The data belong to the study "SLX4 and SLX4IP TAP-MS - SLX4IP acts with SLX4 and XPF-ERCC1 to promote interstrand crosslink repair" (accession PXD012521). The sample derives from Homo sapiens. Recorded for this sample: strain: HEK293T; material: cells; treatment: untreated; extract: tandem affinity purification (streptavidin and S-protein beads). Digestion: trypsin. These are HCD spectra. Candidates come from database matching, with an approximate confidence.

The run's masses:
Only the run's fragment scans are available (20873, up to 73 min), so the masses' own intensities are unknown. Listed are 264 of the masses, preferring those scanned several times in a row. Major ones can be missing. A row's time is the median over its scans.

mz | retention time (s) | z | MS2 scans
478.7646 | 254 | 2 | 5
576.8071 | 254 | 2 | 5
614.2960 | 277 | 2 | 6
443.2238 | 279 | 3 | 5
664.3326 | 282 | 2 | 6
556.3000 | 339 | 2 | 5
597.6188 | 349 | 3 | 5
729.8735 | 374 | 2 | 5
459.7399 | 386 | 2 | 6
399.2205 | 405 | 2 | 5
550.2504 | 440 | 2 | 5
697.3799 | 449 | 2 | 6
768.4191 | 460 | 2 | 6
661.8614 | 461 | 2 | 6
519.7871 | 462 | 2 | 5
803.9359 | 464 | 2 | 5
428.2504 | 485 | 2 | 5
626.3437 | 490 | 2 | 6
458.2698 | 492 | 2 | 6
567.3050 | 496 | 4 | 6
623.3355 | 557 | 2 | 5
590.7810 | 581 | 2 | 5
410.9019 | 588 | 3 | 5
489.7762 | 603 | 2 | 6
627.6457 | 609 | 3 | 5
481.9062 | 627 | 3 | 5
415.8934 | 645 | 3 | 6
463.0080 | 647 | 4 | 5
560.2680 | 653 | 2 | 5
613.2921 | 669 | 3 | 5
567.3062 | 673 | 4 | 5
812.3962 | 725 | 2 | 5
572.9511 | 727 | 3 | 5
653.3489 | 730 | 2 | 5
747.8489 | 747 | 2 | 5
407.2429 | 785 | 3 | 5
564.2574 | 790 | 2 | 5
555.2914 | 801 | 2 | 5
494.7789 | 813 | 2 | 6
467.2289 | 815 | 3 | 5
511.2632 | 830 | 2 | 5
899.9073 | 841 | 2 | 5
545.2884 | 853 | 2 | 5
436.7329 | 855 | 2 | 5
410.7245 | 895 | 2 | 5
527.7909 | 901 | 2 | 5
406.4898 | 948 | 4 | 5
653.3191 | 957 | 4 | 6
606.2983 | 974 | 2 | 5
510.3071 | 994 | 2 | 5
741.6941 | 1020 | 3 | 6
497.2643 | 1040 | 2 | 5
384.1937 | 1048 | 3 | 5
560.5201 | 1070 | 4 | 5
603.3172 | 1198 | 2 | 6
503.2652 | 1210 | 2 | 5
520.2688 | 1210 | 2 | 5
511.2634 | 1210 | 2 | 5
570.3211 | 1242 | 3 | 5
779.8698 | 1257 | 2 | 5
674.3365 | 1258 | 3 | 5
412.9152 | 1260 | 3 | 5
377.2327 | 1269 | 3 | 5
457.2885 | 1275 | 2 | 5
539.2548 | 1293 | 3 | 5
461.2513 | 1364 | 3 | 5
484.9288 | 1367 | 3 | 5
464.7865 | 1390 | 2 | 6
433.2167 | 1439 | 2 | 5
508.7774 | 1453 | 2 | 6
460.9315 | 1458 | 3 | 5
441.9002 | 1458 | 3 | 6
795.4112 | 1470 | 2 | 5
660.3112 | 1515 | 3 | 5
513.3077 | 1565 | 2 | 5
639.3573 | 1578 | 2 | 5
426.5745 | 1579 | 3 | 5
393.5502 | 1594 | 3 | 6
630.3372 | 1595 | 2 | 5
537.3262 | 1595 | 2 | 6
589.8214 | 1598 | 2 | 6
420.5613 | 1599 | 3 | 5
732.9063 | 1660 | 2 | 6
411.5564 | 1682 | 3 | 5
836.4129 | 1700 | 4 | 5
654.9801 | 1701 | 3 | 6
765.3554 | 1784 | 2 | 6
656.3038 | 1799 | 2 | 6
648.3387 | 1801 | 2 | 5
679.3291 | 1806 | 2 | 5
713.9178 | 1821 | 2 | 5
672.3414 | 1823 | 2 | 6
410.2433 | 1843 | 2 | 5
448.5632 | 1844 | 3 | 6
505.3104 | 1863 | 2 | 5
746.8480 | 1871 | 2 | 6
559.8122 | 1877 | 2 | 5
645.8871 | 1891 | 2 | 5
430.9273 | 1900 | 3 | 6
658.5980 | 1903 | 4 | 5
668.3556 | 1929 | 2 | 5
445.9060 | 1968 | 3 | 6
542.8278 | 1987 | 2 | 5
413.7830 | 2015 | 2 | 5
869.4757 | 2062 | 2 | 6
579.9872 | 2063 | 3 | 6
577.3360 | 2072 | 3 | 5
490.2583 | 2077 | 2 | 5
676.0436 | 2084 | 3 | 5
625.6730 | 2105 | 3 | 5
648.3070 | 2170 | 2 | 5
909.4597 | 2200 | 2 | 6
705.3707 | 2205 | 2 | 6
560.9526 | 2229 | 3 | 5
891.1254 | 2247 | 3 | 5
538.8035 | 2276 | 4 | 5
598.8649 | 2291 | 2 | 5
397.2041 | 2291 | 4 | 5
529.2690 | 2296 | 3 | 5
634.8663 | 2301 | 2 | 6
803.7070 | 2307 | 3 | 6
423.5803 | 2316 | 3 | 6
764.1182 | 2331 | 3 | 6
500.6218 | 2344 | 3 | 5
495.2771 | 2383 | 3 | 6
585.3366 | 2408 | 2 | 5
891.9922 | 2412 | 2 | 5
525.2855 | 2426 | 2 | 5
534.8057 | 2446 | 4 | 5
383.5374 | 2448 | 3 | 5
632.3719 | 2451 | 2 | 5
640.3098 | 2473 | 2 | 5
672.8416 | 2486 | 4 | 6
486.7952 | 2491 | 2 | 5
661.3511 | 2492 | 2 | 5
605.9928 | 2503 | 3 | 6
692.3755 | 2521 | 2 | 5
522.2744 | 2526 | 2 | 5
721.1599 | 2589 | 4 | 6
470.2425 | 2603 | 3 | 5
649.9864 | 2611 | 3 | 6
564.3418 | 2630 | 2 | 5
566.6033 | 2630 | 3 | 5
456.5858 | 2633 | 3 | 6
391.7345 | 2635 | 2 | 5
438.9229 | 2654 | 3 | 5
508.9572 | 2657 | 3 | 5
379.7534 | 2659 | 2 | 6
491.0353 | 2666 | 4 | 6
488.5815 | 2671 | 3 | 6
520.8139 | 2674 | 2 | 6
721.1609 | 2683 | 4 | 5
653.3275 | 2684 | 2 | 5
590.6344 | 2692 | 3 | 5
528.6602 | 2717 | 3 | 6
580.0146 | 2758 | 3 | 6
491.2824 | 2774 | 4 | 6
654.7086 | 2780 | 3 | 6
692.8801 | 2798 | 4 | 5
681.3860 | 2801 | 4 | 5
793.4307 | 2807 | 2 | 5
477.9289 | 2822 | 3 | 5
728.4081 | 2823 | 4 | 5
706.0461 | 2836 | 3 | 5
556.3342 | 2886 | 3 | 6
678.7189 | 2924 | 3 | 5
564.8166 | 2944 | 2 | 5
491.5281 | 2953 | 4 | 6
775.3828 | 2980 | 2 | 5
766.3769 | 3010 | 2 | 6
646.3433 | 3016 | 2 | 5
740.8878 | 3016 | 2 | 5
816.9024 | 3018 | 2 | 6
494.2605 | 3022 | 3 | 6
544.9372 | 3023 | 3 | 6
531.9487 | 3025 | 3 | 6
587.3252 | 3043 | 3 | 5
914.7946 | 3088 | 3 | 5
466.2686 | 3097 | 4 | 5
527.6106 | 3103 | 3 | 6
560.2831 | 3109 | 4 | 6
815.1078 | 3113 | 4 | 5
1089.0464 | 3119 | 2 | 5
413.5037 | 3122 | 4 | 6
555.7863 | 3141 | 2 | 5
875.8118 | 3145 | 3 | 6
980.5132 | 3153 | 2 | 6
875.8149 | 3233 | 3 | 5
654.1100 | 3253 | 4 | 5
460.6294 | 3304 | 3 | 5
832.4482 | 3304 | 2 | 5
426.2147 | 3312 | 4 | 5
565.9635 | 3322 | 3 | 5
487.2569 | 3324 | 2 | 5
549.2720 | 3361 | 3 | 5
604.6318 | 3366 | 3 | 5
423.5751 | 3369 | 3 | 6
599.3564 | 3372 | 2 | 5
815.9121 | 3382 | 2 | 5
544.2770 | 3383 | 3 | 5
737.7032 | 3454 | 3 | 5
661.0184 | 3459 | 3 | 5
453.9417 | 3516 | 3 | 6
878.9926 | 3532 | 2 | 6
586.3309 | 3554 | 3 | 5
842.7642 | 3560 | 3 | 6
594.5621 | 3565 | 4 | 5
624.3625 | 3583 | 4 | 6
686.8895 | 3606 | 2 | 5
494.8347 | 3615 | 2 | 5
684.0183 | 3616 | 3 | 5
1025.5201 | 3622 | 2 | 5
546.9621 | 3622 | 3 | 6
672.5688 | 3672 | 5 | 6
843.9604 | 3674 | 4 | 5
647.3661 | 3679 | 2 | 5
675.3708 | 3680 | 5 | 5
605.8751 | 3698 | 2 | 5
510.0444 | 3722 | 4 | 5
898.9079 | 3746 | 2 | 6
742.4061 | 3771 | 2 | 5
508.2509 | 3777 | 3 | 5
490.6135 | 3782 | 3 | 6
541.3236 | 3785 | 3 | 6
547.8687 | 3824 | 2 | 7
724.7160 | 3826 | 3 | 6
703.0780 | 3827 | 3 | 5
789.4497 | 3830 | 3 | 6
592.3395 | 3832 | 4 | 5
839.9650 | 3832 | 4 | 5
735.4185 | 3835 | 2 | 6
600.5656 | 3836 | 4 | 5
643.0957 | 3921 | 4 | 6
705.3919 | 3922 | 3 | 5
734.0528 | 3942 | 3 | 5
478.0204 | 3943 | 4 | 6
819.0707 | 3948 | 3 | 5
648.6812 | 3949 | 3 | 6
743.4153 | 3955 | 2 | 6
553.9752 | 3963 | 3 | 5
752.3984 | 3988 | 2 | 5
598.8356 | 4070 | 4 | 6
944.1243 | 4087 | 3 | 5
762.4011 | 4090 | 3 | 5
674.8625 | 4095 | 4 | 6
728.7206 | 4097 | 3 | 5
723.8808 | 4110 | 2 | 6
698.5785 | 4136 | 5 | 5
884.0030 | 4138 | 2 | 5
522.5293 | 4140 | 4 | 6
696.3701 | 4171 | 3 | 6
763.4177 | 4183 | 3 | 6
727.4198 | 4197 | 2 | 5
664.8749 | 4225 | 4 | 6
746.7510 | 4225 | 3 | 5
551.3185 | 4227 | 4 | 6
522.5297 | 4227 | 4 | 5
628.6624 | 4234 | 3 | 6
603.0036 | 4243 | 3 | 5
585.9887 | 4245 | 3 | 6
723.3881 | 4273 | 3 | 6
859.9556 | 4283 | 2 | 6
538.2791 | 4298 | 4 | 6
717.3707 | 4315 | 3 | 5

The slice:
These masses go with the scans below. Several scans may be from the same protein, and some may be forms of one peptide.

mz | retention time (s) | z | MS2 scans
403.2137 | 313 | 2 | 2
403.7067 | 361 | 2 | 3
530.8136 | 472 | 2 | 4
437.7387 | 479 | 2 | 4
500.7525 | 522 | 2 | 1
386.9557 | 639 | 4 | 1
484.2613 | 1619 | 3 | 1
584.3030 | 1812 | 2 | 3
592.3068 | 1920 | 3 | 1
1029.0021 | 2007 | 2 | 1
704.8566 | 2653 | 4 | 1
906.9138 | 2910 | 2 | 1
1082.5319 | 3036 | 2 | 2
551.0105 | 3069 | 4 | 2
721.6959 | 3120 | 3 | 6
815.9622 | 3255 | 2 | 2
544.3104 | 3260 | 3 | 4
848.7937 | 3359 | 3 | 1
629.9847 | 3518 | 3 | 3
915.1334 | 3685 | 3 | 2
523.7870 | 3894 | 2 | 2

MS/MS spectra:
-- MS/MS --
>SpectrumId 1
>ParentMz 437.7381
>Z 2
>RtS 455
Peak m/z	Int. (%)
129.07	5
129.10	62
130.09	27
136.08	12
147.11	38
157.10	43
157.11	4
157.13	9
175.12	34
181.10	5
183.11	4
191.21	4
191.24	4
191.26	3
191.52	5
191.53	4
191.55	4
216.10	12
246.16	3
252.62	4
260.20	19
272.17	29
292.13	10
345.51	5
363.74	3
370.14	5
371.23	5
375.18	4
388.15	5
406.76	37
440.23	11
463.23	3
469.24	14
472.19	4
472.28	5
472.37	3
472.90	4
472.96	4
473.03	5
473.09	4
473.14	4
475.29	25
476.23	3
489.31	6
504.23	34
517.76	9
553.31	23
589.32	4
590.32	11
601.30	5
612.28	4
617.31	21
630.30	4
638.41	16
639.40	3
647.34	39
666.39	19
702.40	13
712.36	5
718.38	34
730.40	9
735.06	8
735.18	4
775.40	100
Annotation:
147.11: y_1 +K
260.20: y_2 +L
475.29: y_4 +SQ
590.32: y_5 +D
647.34: y_6 +G
718.38: y_7 +A
775.40: y_8 +G
157.10: b_2 +VG
130.09: y_1-NH3
371.23: y_3-NH3
129.10: a_2
129.07: internal-GA
216.10: internal-SQ
388.15: internal-GDSQ
Top candidate: VGAGDSQLK
Confidence: 0.99

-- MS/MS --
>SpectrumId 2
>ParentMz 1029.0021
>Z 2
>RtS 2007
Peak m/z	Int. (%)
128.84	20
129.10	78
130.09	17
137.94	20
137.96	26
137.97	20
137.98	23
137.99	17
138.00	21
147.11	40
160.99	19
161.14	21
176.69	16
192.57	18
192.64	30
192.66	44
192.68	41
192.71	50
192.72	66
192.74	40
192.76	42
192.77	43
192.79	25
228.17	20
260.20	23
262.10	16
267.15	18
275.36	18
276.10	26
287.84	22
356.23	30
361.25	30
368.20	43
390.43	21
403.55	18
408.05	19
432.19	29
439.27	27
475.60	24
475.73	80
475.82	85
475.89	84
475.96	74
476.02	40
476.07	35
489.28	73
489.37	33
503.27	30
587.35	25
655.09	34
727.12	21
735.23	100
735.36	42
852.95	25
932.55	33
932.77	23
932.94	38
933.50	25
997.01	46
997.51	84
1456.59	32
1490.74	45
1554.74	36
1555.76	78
Annotation:
147.11: y_1 +K
260.20: y_2 +I
361.25: y_3 +T
933.50: y_8
1554.74: y_13
228.17: b_2 +VK
356.23: b_3 +Q
503.27: b_4 +M[Oxidation]
129.10: y_1-H2O
130.09: y_1-NH3
439.27: b_4-CH4SO
997.01: p-CH4SO²⁺
997.51: p-CH4SO²⁺ iso1
Top candidate: VKQM[Oxidation]PFTEM[Oxidation]SEENITIK
Confidence: 0.90

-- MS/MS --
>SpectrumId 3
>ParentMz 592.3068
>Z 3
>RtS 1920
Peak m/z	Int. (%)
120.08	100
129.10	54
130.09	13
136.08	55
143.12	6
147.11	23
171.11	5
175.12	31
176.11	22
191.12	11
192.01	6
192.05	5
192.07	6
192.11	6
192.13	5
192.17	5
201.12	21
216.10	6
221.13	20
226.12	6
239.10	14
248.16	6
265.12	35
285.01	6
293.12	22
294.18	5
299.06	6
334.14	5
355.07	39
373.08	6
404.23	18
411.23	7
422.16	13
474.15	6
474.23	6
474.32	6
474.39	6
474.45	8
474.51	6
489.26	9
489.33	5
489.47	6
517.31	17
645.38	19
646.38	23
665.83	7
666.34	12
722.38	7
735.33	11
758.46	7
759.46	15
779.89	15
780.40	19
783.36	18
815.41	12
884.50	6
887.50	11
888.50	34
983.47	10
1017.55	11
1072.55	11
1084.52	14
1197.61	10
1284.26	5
Annotation:
147.11: y_1 +K
248.16: y_2 +T
411.23: y_3 +Y
783.36: y_6 +NEE
983.47: y_8 +SL
1084.52: y_9 +T
1197.61: y_10 +L
129.10: y_1-H2O
130.09: y_1-NH3
221.13: a_2
422.16: internal-EEY
120.08: F immonium
136.08: Y immonium
Top candidate: FTNSKLTSLNEEYTK
Confidence: 0.99

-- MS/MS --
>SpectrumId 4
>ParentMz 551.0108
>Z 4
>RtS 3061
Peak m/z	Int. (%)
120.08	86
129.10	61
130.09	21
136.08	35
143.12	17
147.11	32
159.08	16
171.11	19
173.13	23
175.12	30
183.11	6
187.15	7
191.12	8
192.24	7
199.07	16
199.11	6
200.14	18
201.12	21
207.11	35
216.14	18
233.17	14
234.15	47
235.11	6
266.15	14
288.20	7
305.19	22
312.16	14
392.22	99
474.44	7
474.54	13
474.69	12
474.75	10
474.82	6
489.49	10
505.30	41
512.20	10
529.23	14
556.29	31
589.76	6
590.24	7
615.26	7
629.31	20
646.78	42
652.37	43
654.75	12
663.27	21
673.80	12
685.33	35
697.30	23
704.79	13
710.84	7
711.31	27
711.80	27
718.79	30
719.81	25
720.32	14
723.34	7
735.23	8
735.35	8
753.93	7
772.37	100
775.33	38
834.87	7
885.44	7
Annotation:
147.11: y_1 +K
234.15: y_2 +S
305.19: y_3 +A
392.22: y_4 +S
505.30: y_5 +I
652.37: y_6 +F
673.80: y_12²⁺
723.34: y_13²⁺ +V
171.11: b_2 +LG
529.23: b_5 +EDN
129.10: y_1-H2O
130.09: y_1-NH3
216.14: y_2-H2O
512.20: b_5-NH3
143.12: a_2
120.08: F immonium
Top candidate: LGEDNINVVEGNEQFISASK, carrying a potassium ion in place of a proton (+37.956 Da) at an undetermined site
Confidence: 0.90

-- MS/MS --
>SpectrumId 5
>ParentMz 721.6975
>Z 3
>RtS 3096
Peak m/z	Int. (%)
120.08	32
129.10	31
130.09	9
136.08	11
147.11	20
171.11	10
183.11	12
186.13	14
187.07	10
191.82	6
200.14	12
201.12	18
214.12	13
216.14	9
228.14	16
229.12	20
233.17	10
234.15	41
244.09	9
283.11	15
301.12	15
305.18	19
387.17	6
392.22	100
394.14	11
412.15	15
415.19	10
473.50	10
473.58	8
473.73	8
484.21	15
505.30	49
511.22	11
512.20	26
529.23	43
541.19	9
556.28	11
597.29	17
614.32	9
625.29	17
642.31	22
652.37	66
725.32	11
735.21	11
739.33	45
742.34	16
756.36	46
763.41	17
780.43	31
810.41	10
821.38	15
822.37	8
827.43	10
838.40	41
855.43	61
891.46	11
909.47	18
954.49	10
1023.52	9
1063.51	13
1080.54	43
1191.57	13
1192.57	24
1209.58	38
Compared with scan 4, this peptide measures about 37.94 Da lighter. The peaks in common include that scan's b_2, b_5, y_1, y_2, y_3, y_4, y_5 and y_6.
Annotation:
147.11: y_1 +K
234.15: y_2 +S
305.18: y_3 +A
392.22: y_4 +S
505.30: y_5 +I
652.37: y_6 +F
780.43: y_7 +Q
909.47: y_8 +E
1023.52: y_9 +N
1080.54: y_10 +G
1209.58: y_11 +E
171.11: b_2 +LG
415.19: b_4 +ED
529.23: b_5 +N
642.31: b_6 +I
756.36: b_7 +N
855.43: b_8 +V
954.49: b_9 +V
129.10: y_1-H2O
130.09: y_1-NH3
216.14: y_2-H2O
891.46: y_8-H2O
1063.51: y_10-NH3
1191.57: y_11-H2O
1192.57: y_11-NH3
511.22: b_5-H2O
512.20: b_5-NH3
739.33: b_7-NH3
838.40: b_8-NH3
614.32: a_6
827.43: a_8
183.11: internal-IS-H2O
186.13: internal-NV-CO
187.07: internal-GE
200.14: internal-NI-CO
201.12: internal-IS
214.12: internal-NV
228.14: internal-NI
229.12: internal-VE
244.09: internal-NE
283.11: internal-EGN-H2O
301.12: internal-EGN
120.08: F immonium
Top candidate: LGEDNINVVEGNEQFISASK
Confidence: 0.99

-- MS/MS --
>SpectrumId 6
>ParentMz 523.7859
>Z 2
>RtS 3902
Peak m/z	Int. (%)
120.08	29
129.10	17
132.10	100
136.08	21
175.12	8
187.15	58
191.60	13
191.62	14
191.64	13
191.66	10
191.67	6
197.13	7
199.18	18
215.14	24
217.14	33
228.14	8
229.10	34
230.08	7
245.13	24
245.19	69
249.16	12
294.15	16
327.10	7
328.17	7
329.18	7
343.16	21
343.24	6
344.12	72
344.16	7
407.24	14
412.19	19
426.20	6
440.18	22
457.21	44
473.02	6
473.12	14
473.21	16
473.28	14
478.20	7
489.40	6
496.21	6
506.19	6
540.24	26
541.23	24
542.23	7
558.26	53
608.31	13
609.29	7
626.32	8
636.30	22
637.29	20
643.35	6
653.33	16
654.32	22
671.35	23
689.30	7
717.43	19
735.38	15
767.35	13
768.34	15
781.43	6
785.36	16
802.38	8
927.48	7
Annotation:
132.10: y_1 +I
245.19: y_2 +L
215.14: b_2 +TL
329.18: b_3 +N
558.26: b_5 +ND
671.35: b_6 +I
802.38: b_7 +M
197.13: b_2-H2O
426.20: b_4-NH3
540.24: b_5-H2O
541.23: b_5-NH3
653.33: b_6-H2O
654.32: b_6-NH3
785.36: b_7-NH3
187.15: a_2
643.35: a_6
343.16: internal-NDI
344.12: internal-NND
457.21: internal-LNND
Top candidate: TLNNDIMLI
Confidence: 0.99

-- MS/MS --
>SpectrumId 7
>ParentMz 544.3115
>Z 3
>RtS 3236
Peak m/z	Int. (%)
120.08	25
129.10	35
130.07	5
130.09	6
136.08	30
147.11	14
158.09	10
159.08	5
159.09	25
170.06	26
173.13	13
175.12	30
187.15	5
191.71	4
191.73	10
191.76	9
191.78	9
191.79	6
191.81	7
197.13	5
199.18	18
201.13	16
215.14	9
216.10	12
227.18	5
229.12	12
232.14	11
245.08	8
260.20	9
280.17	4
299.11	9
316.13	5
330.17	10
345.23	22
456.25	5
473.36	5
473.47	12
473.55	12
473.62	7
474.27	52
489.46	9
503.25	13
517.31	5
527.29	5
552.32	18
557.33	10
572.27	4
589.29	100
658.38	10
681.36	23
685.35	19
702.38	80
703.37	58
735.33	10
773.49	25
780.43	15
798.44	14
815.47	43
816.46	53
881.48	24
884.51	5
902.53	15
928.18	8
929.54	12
Annotation:
175.12: y_1 +R
232.14: y_2 +G
345.23: y_3 +L
474.27: y_4 +E
589.29: y_5 +D
702.38: y_6 +I
815.47: y_7 +I
159.08: b_2 +SA
503.25: b_5 +TKD
703.37: b_7 +SL
816.46: b_8 +I
929.54: b_9 +I
158.09: y_1-NH3
456.25: y_4-H2O
229.12: y_4-NH3²⁺
572.27: b_6-H2O
685.35: b_7-H2O
798.44: b_8-H2O
173.13: internal-SL-CO
199.18: internal-LI-CO
201.13: internal-SL
227.18: internal-LI
245.08: internal-DE
Top candidate: SATKDSLIIIDELGR
Confidence: 0.99

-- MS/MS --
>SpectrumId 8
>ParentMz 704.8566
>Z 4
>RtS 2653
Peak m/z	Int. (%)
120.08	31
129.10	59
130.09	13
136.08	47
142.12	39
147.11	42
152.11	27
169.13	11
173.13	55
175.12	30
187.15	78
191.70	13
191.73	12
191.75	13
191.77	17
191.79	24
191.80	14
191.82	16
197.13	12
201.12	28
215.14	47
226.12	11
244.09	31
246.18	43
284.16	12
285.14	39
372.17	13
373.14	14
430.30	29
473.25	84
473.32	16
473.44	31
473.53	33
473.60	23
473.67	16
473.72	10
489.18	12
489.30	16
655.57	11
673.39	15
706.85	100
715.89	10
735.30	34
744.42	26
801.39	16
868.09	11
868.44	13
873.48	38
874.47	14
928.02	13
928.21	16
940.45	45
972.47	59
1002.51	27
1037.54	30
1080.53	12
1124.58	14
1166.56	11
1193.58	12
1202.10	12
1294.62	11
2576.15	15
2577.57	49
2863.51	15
Annotation:
147.11: y_1 +K
246.18: y_2 +V
430.30: y_4 +AI
673.39: y_6 +QD
744.42: y_7 +A
873.48: y_8 +E
1002.51: y_9 +E
1294.62: y_11 +EY
801.39: y_20³⁺
868.09: y_22³⁺ +SL
215.14: b_2 +LT
972.47: b_16²⁺
129.10: y_1-H2O
130.09: y_1-NH3
197.13: b_2-H2O
284.16: b_3-H2O
187.15: a_2
373.14: internal-NEE
136.08: Y immonium
Top candidate: LTSLNEEYTKNKTEYEEAQDAIVK
Confidence: 0.90

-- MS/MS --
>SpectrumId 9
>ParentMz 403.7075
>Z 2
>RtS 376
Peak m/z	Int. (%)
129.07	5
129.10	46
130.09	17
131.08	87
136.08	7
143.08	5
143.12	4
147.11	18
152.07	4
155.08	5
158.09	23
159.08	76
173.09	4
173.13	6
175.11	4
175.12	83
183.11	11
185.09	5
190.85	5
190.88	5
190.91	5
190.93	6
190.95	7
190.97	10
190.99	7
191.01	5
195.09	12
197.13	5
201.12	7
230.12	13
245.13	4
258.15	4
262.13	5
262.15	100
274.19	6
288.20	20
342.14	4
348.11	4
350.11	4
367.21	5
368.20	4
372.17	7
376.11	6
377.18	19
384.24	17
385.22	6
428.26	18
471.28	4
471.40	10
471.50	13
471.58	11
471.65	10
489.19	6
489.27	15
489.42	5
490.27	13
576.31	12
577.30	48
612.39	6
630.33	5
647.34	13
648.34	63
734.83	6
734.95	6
Annotation:
175.12: y_1 +R
262.15: y_2 +S
377.18: y_3 +N[Deamidated]
490.27: y_4 +L
577.30: y_5 +S
648.34: y_6 +A
159.08: b_2 +SA
230.12: b_3 +A
158.09: y_1-NH3
245.13: y_2-NH3
630.33: y_6-H2O
131.08: a_2
143.08: internal-AA
173.13: internal-SL-CO
183.11: internal-SL-H2O
201.12: internal-SL
Top candidate: SAASLN[Deamidated]SR
Confidence: 0.99

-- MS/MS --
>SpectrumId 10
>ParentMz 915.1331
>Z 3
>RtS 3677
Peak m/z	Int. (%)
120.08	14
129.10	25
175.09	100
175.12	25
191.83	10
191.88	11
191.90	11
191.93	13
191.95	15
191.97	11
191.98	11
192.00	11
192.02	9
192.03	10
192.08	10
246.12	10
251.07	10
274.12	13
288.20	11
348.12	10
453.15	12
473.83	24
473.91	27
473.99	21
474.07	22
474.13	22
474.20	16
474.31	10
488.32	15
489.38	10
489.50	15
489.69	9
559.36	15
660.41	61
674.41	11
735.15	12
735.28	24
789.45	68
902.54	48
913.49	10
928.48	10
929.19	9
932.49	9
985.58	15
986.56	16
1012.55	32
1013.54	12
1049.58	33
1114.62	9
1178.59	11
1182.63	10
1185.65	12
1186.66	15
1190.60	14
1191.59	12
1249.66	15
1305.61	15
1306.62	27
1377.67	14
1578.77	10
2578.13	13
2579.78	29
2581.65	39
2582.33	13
Annotation:
175.12: y_1 +R
288.20: y_2 +L
488.32: y_4 +SI
559.36: y_5 +A
660.41: y_6 +T
789.45: y_7 +E
902.54: y_8 +L
1049.58: y_9 +M[Oxidation]
1249.66: y_11 +AE
913.49: b_10
1012.55: b_11 +V
985.58: y_9-CH4SO
1114.62: y_10-CH4SO
1182.63: b_13-H2O
129.10: a_2
348.12: internal-M[Oxidation]AE
120.08: F immonium
Top candidate: VGAGDSQLKGVSTFM[Oxidation]AEM[Oxidation]LETASILR
Confidence: 0.90

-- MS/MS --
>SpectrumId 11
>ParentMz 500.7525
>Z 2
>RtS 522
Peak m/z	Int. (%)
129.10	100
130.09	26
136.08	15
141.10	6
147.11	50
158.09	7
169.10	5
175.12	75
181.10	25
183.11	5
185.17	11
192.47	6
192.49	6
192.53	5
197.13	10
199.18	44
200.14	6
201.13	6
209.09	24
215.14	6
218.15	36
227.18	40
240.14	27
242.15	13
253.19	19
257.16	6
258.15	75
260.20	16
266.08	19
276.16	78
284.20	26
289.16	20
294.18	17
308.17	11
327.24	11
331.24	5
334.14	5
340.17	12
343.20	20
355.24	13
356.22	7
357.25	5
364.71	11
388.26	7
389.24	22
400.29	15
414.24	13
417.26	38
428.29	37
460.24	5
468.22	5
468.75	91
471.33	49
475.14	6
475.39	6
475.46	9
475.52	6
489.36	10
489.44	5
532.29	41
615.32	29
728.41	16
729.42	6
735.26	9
Annotation:
175.12: y_1 +R
289.16: y_2 +N
417.26: y_3 +K
532.29: y_4 +D
340.17: y_5²⁺ +M[Oxidation]
209.09: b_2 +[Gln->pyro-Glu]-QP
158.09: y_1-NH3
615.32: y_5-CH4SO
308.17: y_5-CH4SO²⁺
728.41: y_6-CH4SO
181.10: a_2
294.18: a_3
468.75: p-CH4SO²⁺
Top candidate: [Gln->pyro-Glu]-QPLM[Oxidation]DKNR
Confidence: 0.99

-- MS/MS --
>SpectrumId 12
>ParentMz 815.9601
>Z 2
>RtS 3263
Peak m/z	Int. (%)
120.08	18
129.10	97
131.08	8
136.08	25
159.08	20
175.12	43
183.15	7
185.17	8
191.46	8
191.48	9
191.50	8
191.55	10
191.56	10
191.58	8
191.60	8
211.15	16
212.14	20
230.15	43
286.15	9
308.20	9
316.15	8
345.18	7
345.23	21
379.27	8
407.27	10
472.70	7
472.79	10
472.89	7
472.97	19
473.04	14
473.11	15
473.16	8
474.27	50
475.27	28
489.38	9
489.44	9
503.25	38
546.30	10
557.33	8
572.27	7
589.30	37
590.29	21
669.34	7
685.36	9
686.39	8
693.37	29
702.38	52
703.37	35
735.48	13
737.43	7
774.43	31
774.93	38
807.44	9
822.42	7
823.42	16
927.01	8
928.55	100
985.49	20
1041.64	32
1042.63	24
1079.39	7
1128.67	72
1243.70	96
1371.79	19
Same neutral mass as scan 7, at another charge and at about the same time. The peaks in common include that scan's b_2, b_5, b_7, y_1, y_3, y_4, y_5 and y_6.
Annotation:
175.12: y_1 +R
345.23: y_3 +LG
474.27: y_4 +E
589.30: y_5 +D
702.38: y_6 +I
928.55: y_8 +II
1041.64: y_9 +L
1128.67: y_10 +S
1243.70: y_11 +D
1371.79: y_12 +K
159.08: b_2 +SA
503.25: b_5 +TKD
590.29: b_6 +S
703.37: b_7 +L
1042.63: b_10 +III
572.27: b_6-H2O
685.36: b_7-H2O
131.08: a_2
807.44: p-NH3²⁺
212.14: internal-TK-H2O
230.15: internal-TK
316.15: internal-DSL
345.18: internal-TKD
Top candidate: SATKDSLIIIDELGR
Confidence: 0.99

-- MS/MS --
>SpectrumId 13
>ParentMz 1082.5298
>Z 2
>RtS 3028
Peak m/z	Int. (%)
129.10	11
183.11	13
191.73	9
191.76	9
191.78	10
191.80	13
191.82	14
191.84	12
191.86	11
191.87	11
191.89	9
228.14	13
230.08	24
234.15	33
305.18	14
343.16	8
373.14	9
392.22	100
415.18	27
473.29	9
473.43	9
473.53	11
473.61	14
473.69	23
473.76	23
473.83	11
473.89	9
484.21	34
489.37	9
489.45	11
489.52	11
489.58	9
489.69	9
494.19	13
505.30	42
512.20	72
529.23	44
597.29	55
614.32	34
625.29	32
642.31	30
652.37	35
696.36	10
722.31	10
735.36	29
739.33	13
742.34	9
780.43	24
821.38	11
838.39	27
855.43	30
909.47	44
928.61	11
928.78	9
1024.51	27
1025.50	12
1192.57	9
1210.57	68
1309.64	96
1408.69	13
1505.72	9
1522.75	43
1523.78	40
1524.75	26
Relative to scan 5, the neutral mass is about 0.97 Da heavier. Recurring here: scan 5's b_8, y_2, y_3, y_4, y_5, y_6, y_7 and y_8. Moved by the same mass: scan 5's y_9 to 1024.51, y_11 to 1210.57.
Annotation:
234.15: y_2 +SK
305.18: y_3 +A
392.22: y_4 +S
505.30: y_5 +I
652.37: y_6 +F
780.43: y_7 +Q
909.47: y_8 +E
1024.51: y_9 +N[Deamidated]
1210.57: y_11 +EG
1309.64: y_12 +V
1408.69: y_13 +V
1522.75: y_14 +N
415.18: b_4
529.23: b_5 +N
642.31: b_6 +I
855.43: b_8 +NV
129.10: y_1-H2O
1192.57: y_11-H2O
1505.72: y_14-NH3
512.20: b_5-NH3
625.29: b_6-NH3
739.33: b_7-NH3
838.39: b_8-NH3
614.32: a_6
228.14: internal-NI
230.08: internal-DN
343.16: internal-DNI
373.14: internal-N[Deamidated]EQ
Top candidate: LGEDNINVVEGN[Deamidated]EQFISASK
Confidence: 0.99

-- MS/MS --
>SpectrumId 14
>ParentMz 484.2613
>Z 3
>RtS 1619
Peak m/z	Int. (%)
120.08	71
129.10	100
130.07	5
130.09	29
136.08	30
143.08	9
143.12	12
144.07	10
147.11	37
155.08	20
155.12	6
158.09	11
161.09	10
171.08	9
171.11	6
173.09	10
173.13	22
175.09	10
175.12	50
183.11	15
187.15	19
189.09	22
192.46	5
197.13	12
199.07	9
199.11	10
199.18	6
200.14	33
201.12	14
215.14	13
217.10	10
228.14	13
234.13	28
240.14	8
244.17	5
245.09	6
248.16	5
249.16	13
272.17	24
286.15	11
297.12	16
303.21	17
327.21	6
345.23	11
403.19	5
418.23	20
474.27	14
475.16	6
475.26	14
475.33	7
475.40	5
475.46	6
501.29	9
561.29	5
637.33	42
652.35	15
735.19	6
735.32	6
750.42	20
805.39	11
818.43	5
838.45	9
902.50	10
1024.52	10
Annotation:
147.11: y_1 +K
303.21: y_3 +GV
418.23: y_4 +N[Deamidated]
902.50: y_8
501.29: y_9²⁺ +V
129.10: y_1-H2O
130.09: y_1-NH3
245.09: b_2-NH3
234.13: a_2
120.08: F immonium
Top candidate: NFSTVDIQKN[Deamidated]GVK
Confidence: 0.80
Also possible: another sequence or form - 0.20

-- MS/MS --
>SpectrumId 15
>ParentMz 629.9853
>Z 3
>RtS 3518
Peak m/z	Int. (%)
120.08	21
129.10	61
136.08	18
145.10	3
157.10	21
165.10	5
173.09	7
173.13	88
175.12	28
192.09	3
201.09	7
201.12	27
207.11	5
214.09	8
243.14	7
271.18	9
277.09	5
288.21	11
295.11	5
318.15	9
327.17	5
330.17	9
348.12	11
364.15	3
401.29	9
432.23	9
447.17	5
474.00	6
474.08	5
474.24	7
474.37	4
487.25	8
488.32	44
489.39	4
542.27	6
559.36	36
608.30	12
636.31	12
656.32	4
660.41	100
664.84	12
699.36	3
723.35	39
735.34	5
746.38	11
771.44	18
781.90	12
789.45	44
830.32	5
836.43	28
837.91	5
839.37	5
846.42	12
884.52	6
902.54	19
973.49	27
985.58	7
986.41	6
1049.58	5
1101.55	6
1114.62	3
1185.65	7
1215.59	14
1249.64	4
Relative to scan 10, the neutral mass is about 855.44 Da lighter. Shared peaks include that scan's y_1, y_2, y_4, y_5, y_6, y_7, y_8 and y_9.
Annotation:
175.12: y_1 +R
288.21: y_2 +L
401.29: y_3 +I
488.32: y_4 +S
559.36: y_5 +A
660.41: y_6 +T
789.45: y_7 +E
902.54: y_8 +L
1049.58: y_9 +M[Oxidation]
157.10: b_2 +GV
839.37: b_8
986.41: b_9 +M[Oxidation]
271.18: y_2-NH3
771.44: y_7-H2O
884.52: y_8-H2O
985.58: y_9-CH4SO
1114.62: y_10-CH4SO
327.17: b_4-H2O
474.24: b_5-H2O
129.10: a_2
145.10: internal-TA-CO
173.09: internal-TA
173.13: internal-SI-CO
201.09: internal-AE
201.12: internal-SI
243.14: internal-LE
277.09: internal-EM[Oxidation]
295.11: internal-FM[Oxidation]
348.12: internal-M[Oxidation]AE
120.08: F immonium
Top candidate: GVSTFM[Oxidation]AEM[Oxidation]LETASILR
Confidence: 0.99

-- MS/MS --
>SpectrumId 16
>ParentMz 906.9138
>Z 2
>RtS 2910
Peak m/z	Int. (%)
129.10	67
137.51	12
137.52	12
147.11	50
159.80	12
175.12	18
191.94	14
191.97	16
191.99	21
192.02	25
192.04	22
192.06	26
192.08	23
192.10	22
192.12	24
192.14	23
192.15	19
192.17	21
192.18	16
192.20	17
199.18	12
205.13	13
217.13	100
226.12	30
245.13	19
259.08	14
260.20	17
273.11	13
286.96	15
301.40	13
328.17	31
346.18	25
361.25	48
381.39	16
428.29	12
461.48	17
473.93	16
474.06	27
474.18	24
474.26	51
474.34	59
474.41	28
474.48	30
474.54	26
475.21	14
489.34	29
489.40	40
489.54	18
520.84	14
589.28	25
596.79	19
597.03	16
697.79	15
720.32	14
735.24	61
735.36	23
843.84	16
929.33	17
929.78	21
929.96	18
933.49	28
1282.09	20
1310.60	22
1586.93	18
Against scan 2, the neutral mass is about 244.18 Da lighter. The peaks in common include that scan's y_1, y_2, y_3 and y_8.
Annotation:
147.11: y_1 +K
260.20: y_2 +I
361.25: y_3 +T
474.34: y_4 +I
933.49: y_8
259.08: b_2 +[Gln->pyro-Glu]-QM[Oxidation]
129.10: y_1-H2O
Top candidate: [Gln->pyro-Glu]-QM[Oxidation]PFTEM[Oxidation]SEENITIK
Confidence: 0.99

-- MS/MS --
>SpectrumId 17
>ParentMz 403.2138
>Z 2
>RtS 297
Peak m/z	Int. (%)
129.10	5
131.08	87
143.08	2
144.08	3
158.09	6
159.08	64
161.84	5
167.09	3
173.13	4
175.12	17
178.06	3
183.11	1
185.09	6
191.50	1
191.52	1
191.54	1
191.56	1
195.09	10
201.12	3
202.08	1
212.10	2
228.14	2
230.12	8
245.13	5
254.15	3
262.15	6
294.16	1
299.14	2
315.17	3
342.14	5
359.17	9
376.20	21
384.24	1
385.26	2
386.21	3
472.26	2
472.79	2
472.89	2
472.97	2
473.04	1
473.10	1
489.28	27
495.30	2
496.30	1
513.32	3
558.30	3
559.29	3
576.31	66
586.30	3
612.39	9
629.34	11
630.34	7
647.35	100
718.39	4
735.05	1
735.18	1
Compared with scan 9, the neutral mass is about 0.99 Da lighter. The peaks in common include that scan's b_2, b_3, y_1 and y_2. Moved by the same mass: scan 9's y_3 to 376.20, y_4 to 489.28, y_5 to 576.31, y_6 to 647.35.
Annotation:
175.12: y_1 +R
262.15: y_2 +S
376.20: y_3 +N
489.28: y_4 +L
576.31: y_5 +S
647.35: y_6 +A
718.39: y_7 +A
159.08: b_2 +SA
230.12: b_3 +A
158.09: y_1-NH3
245.13: y_2-NH3
359.17: y_3-NH3
472.26: y_4-NH3
558.30: y_5-H2O
629.34: y_6-H2O
315.17: y_6-H2O²⁺
212.10: b_3-H2O
299.14: b_4-H2O
131.08: a_2
143.08: internal-AA
173.13: internal-SL-CO
183.11: internal-SL-H2O
201.12: internal-SL
202.08: internal-NS
228.14: internal-LN
Top candidate: SAASLNSR
Confidence: 0.99
Probable second peptide in the scan: GHVQPIR (2+), giving b_2 195.09, b_3 294.16, y_3 385.26, y_4 513.32, y_5 612.39

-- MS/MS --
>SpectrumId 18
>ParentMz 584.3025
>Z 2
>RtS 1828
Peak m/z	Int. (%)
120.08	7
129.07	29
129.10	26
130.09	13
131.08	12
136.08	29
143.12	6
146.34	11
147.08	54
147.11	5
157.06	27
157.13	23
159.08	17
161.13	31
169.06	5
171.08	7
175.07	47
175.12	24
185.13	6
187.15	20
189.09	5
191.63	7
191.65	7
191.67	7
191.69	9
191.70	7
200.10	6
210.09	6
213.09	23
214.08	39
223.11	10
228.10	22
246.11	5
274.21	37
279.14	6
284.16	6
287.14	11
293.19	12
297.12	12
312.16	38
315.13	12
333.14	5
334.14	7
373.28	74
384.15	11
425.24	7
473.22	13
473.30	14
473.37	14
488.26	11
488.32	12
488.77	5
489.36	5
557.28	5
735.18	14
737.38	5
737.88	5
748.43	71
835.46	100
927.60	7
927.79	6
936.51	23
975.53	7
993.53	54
Annotation: none made
Top candidate: unknown

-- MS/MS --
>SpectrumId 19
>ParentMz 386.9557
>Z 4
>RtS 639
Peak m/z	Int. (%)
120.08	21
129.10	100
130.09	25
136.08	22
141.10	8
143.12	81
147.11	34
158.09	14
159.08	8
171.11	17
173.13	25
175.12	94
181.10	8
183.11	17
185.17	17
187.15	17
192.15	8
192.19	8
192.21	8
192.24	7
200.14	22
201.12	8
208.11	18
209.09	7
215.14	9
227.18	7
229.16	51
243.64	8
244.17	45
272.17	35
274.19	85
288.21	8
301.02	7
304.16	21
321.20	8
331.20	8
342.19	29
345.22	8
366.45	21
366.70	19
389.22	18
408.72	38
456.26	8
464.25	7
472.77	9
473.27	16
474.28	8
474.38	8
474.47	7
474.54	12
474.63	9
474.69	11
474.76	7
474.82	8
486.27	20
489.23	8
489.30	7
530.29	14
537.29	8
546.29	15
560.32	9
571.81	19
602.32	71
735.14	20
Annotation:
175.12: y_1 +R
304.16: y_2 +E
546.29: y_4 +IE
408.72: y_6²⁺ +NR
472.77: y_7²⁺ +K
530.29: y_8²⁺ +D
158.09: y_1-NH3
464.25: y_7-NH3²⁺
208.11: b_2-H2O
209.09: b_2-NH3
321.20: b_3-H2O
Top candidate: QPLM[Oxidation]DKNRIEER
Confidence: 0.99

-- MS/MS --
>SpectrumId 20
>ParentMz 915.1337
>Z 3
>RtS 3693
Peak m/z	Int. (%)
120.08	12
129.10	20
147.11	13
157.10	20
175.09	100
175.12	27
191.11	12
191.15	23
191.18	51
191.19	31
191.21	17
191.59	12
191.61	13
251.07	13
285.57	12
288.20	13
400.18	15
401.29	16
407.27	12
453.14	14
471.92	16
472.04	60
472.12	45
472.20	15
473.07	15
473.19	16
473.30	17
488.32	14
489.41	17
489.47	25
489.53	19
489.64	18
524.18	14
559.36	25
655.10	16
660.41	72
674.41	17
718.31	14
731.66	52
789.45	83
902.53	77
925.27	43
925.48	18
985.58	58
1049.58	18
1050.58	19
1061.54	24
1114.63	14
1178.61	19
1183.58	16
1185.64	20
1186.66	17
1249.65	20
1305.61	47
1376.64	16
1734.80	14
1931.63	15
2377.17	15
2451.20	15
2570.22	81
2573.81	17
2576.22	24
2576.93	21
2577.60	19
Same precursor as scan 10 and at about the same time. Shared peaks include that scan's y_2, y_4, y_5, y_6, y_7, y_8, y_9 and y_11.
Annotation:
175.12: y_1 +R
288.20: y_2 +L
401.29: y_3 +I
488.32: y_4 +S
559.36: y_5 +A
660.41: y_6 +T
789.45: y_7 +E
902.53: y_8 +L
1049.58: y_9 +M[Oxidation]
1178.61: y_10 +E
1249.65: y_11 +A
157.10: b_2 +VG
400.18: b_5 +AGD
985.58: y_9-CH4SO
2570.22: y_24-NH3
1183.58: b_13-NH3
129.10: a_2
120.08: F immonium
1050.58: y_9 iso1
Top candidate: VGAGDSQLKGVSTFM[Oxidation]AEM[Oxidation]LETASILR
Confidence: 0.99

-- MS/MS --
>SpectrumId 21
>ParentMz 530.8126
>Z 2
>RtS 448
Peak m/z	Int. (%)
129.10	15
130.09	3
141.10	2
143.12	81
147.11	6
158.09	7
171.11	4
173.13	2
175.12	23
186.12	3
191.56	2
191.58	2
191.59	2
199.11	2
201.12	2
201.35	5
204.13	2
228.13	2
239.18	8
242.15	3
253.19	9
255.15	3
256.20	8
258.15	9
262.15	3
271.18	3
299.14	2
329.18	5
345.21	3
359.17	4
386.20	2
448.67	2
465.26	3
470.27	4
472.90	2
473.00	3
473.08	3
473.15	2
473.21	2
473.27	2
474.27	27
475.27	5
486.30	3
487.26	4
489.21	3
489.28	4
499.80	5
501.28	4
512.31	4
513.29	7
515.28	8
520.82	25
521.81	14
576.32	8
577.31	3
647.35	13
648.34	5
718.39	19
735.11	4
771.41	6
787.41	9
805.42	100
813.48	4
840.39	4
Against scan 17, this peptide measures about 255.20 Da heavier. The peaks in common include that scan's y_1, y_2, y_4, y_5, y_6 and y_7.
Annotation:
175.12: y_1 +R
262.15: y_2 +S
489.28: y_4 +LN
576.32: y_5 +S
647.35: y_6 +A
718.39: y_7 +A
805.42: y_8 +S
474.27: y_9²⁺ +K[Methyl]
256.20: b_2 +LK[Methyl]
158.09: y_1-NH3
359.17: y_3-NH3
787.41: y_8-H2O
465.26: y_9-H2O²⁺
239.18: b_2-NH3
173.13: internal-SL-CO
201.12: internal-SL
228.13: internal-LN
Top candidate: LK[Methyl]SAASLNSR
Confidence: 0.90

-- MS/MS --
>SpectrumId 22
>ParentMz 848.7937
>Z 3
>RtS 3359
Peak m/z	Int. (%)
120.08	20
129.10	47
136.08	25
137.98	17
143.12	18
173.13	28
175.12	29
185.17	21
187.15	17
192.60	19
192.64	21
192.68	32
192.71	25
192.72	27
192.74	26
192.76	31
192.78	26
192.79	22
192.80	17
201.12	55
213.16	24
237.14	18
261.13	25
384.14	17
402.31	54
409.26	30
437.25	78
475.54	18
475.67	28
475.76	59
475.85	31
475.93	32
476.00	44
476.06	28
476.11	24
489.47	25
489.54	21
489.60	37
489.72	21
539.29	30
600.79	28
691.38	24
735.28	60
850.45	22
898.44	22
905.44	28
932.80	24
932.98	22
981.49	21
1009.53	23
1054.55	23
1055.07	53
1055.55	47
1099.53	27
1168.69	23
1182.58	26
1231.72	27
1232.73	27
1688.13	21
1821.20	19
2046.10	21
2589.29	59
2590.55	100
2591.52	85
Annotation:
402.31: y_3 +K[Methyl]LK
1231.72: y_10
1054.55: y_18²⁺
201.12: b_2 +SI
437.25: b_4 +VH
898.44: b_8
1099.53: b_10 +SN
600.79: b_11²⁺ +T
129.10: y_1-H2O
173.13: a_2
409.26: a_4
136.08: Y immonium
1232.73: y_10 iso1
Top candidate: SIVHPSYNSNTLNNDIM[Oxidation]LIK[Methyl]LK
Confidence: 0.35
Also possible: another sequence or form - 0.65

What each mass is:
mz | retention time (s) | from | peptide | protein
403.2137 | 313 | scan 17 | SAASLNSR | PRSS1 of Bos taurus, a contaminant
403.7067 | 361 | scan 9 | SAASLN[Deamidated]SR | PRSS1 of Bos taurus, a contaminant
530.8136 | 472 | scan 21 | LK[Methyl]SAASLNSR | PRSS1 of Bos taurus, a contaminant
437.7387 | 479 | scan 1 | VGAGDSQLK | MSH2
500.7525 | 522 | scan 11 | [Gln->pyro-Glu]-QPLM[Oxidation]DKNR | MSH2
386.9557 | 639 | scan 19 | QPLM[Oxidation]DKNRIEER | MSH2
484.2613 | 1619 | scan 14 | NFSTVDIQKN[Deamidated]GVK (uncertain) | MSH2, if the peptide is right
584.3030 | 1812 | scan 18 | unknown | -
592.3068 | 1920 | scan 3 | FTNSKLTSLNEEYTK | MSH2
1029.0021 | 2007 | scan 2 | VKQM[Oxidation]PFTEM[Oxidation]SEENITIK | MSH2
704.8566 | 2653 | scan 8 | LTSLNEEYTKNKTEYEEAQDAIVK | MSH2
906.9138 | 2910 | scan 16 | [Gln->pyro-Glu]-QM[Oxidation]PFTEM[Oxidation]SEENITIK | MSH2
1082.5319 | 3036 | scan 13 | LGEDNINVVEGN[Deamidated]EQFISASK | PRSS1 of Bos taurus, a contaminant
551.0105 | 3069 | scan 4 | LGEDNINVVEGNEQFISASK and a potassium ion in place of a proton (+37.956 Da), position not fixed by the fragments | PRSS1 of Bos taurus, a contaminant
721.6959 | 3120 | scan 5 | LGEDNINVVEGNEQFISASK | PRSS1 of Bos taurus, a contaminant
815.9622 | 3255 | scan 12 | SATKDSLIIIDELGR | MSH2
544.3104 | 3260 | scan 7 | SATKDSLIIIDELGR | MSH2
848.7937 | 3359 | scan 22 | SIVHPSYNSNTLNNDIM[Oxidation]LIK[Methyl]LK (only a guess) | PRSS1 of Bos taurus, a contaminant, if the peptide is right
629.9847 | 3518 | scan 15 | GVSTFM[Oxidation]AEM[Oxidation]LETASILR | MSH2
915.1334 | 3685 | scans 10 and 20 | VGAGDSQLKGVSTFM[Oxidation]AEM[Oxidation]LETASILR | MSH2
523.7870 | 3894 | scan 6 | TLNNDIMLI | PRSS1 of Bos taurus, a contaminant

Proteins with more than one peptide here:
- Scans 1, 2, 3, 7, 8, 10, 11, 12, 15, 16, 19 and 20: 10 peptides of DNA mismatch repair protein Msh2 (MSH2, P43246). These scans cover residues 348-359, 551-579, 712-752 and 891-907 of its 934 residues. Scan 14 may belong here too.
- Scans 4, 5, 6, 9, 13, 17 and 21: 4 peptides of Serine protease 1 (PRSS1, P00760, Bos taurus), a common contaminant. These scans cover residues 73-92, 103-111 and 113-122 of its 246 residues. Scan 22 may belong here too.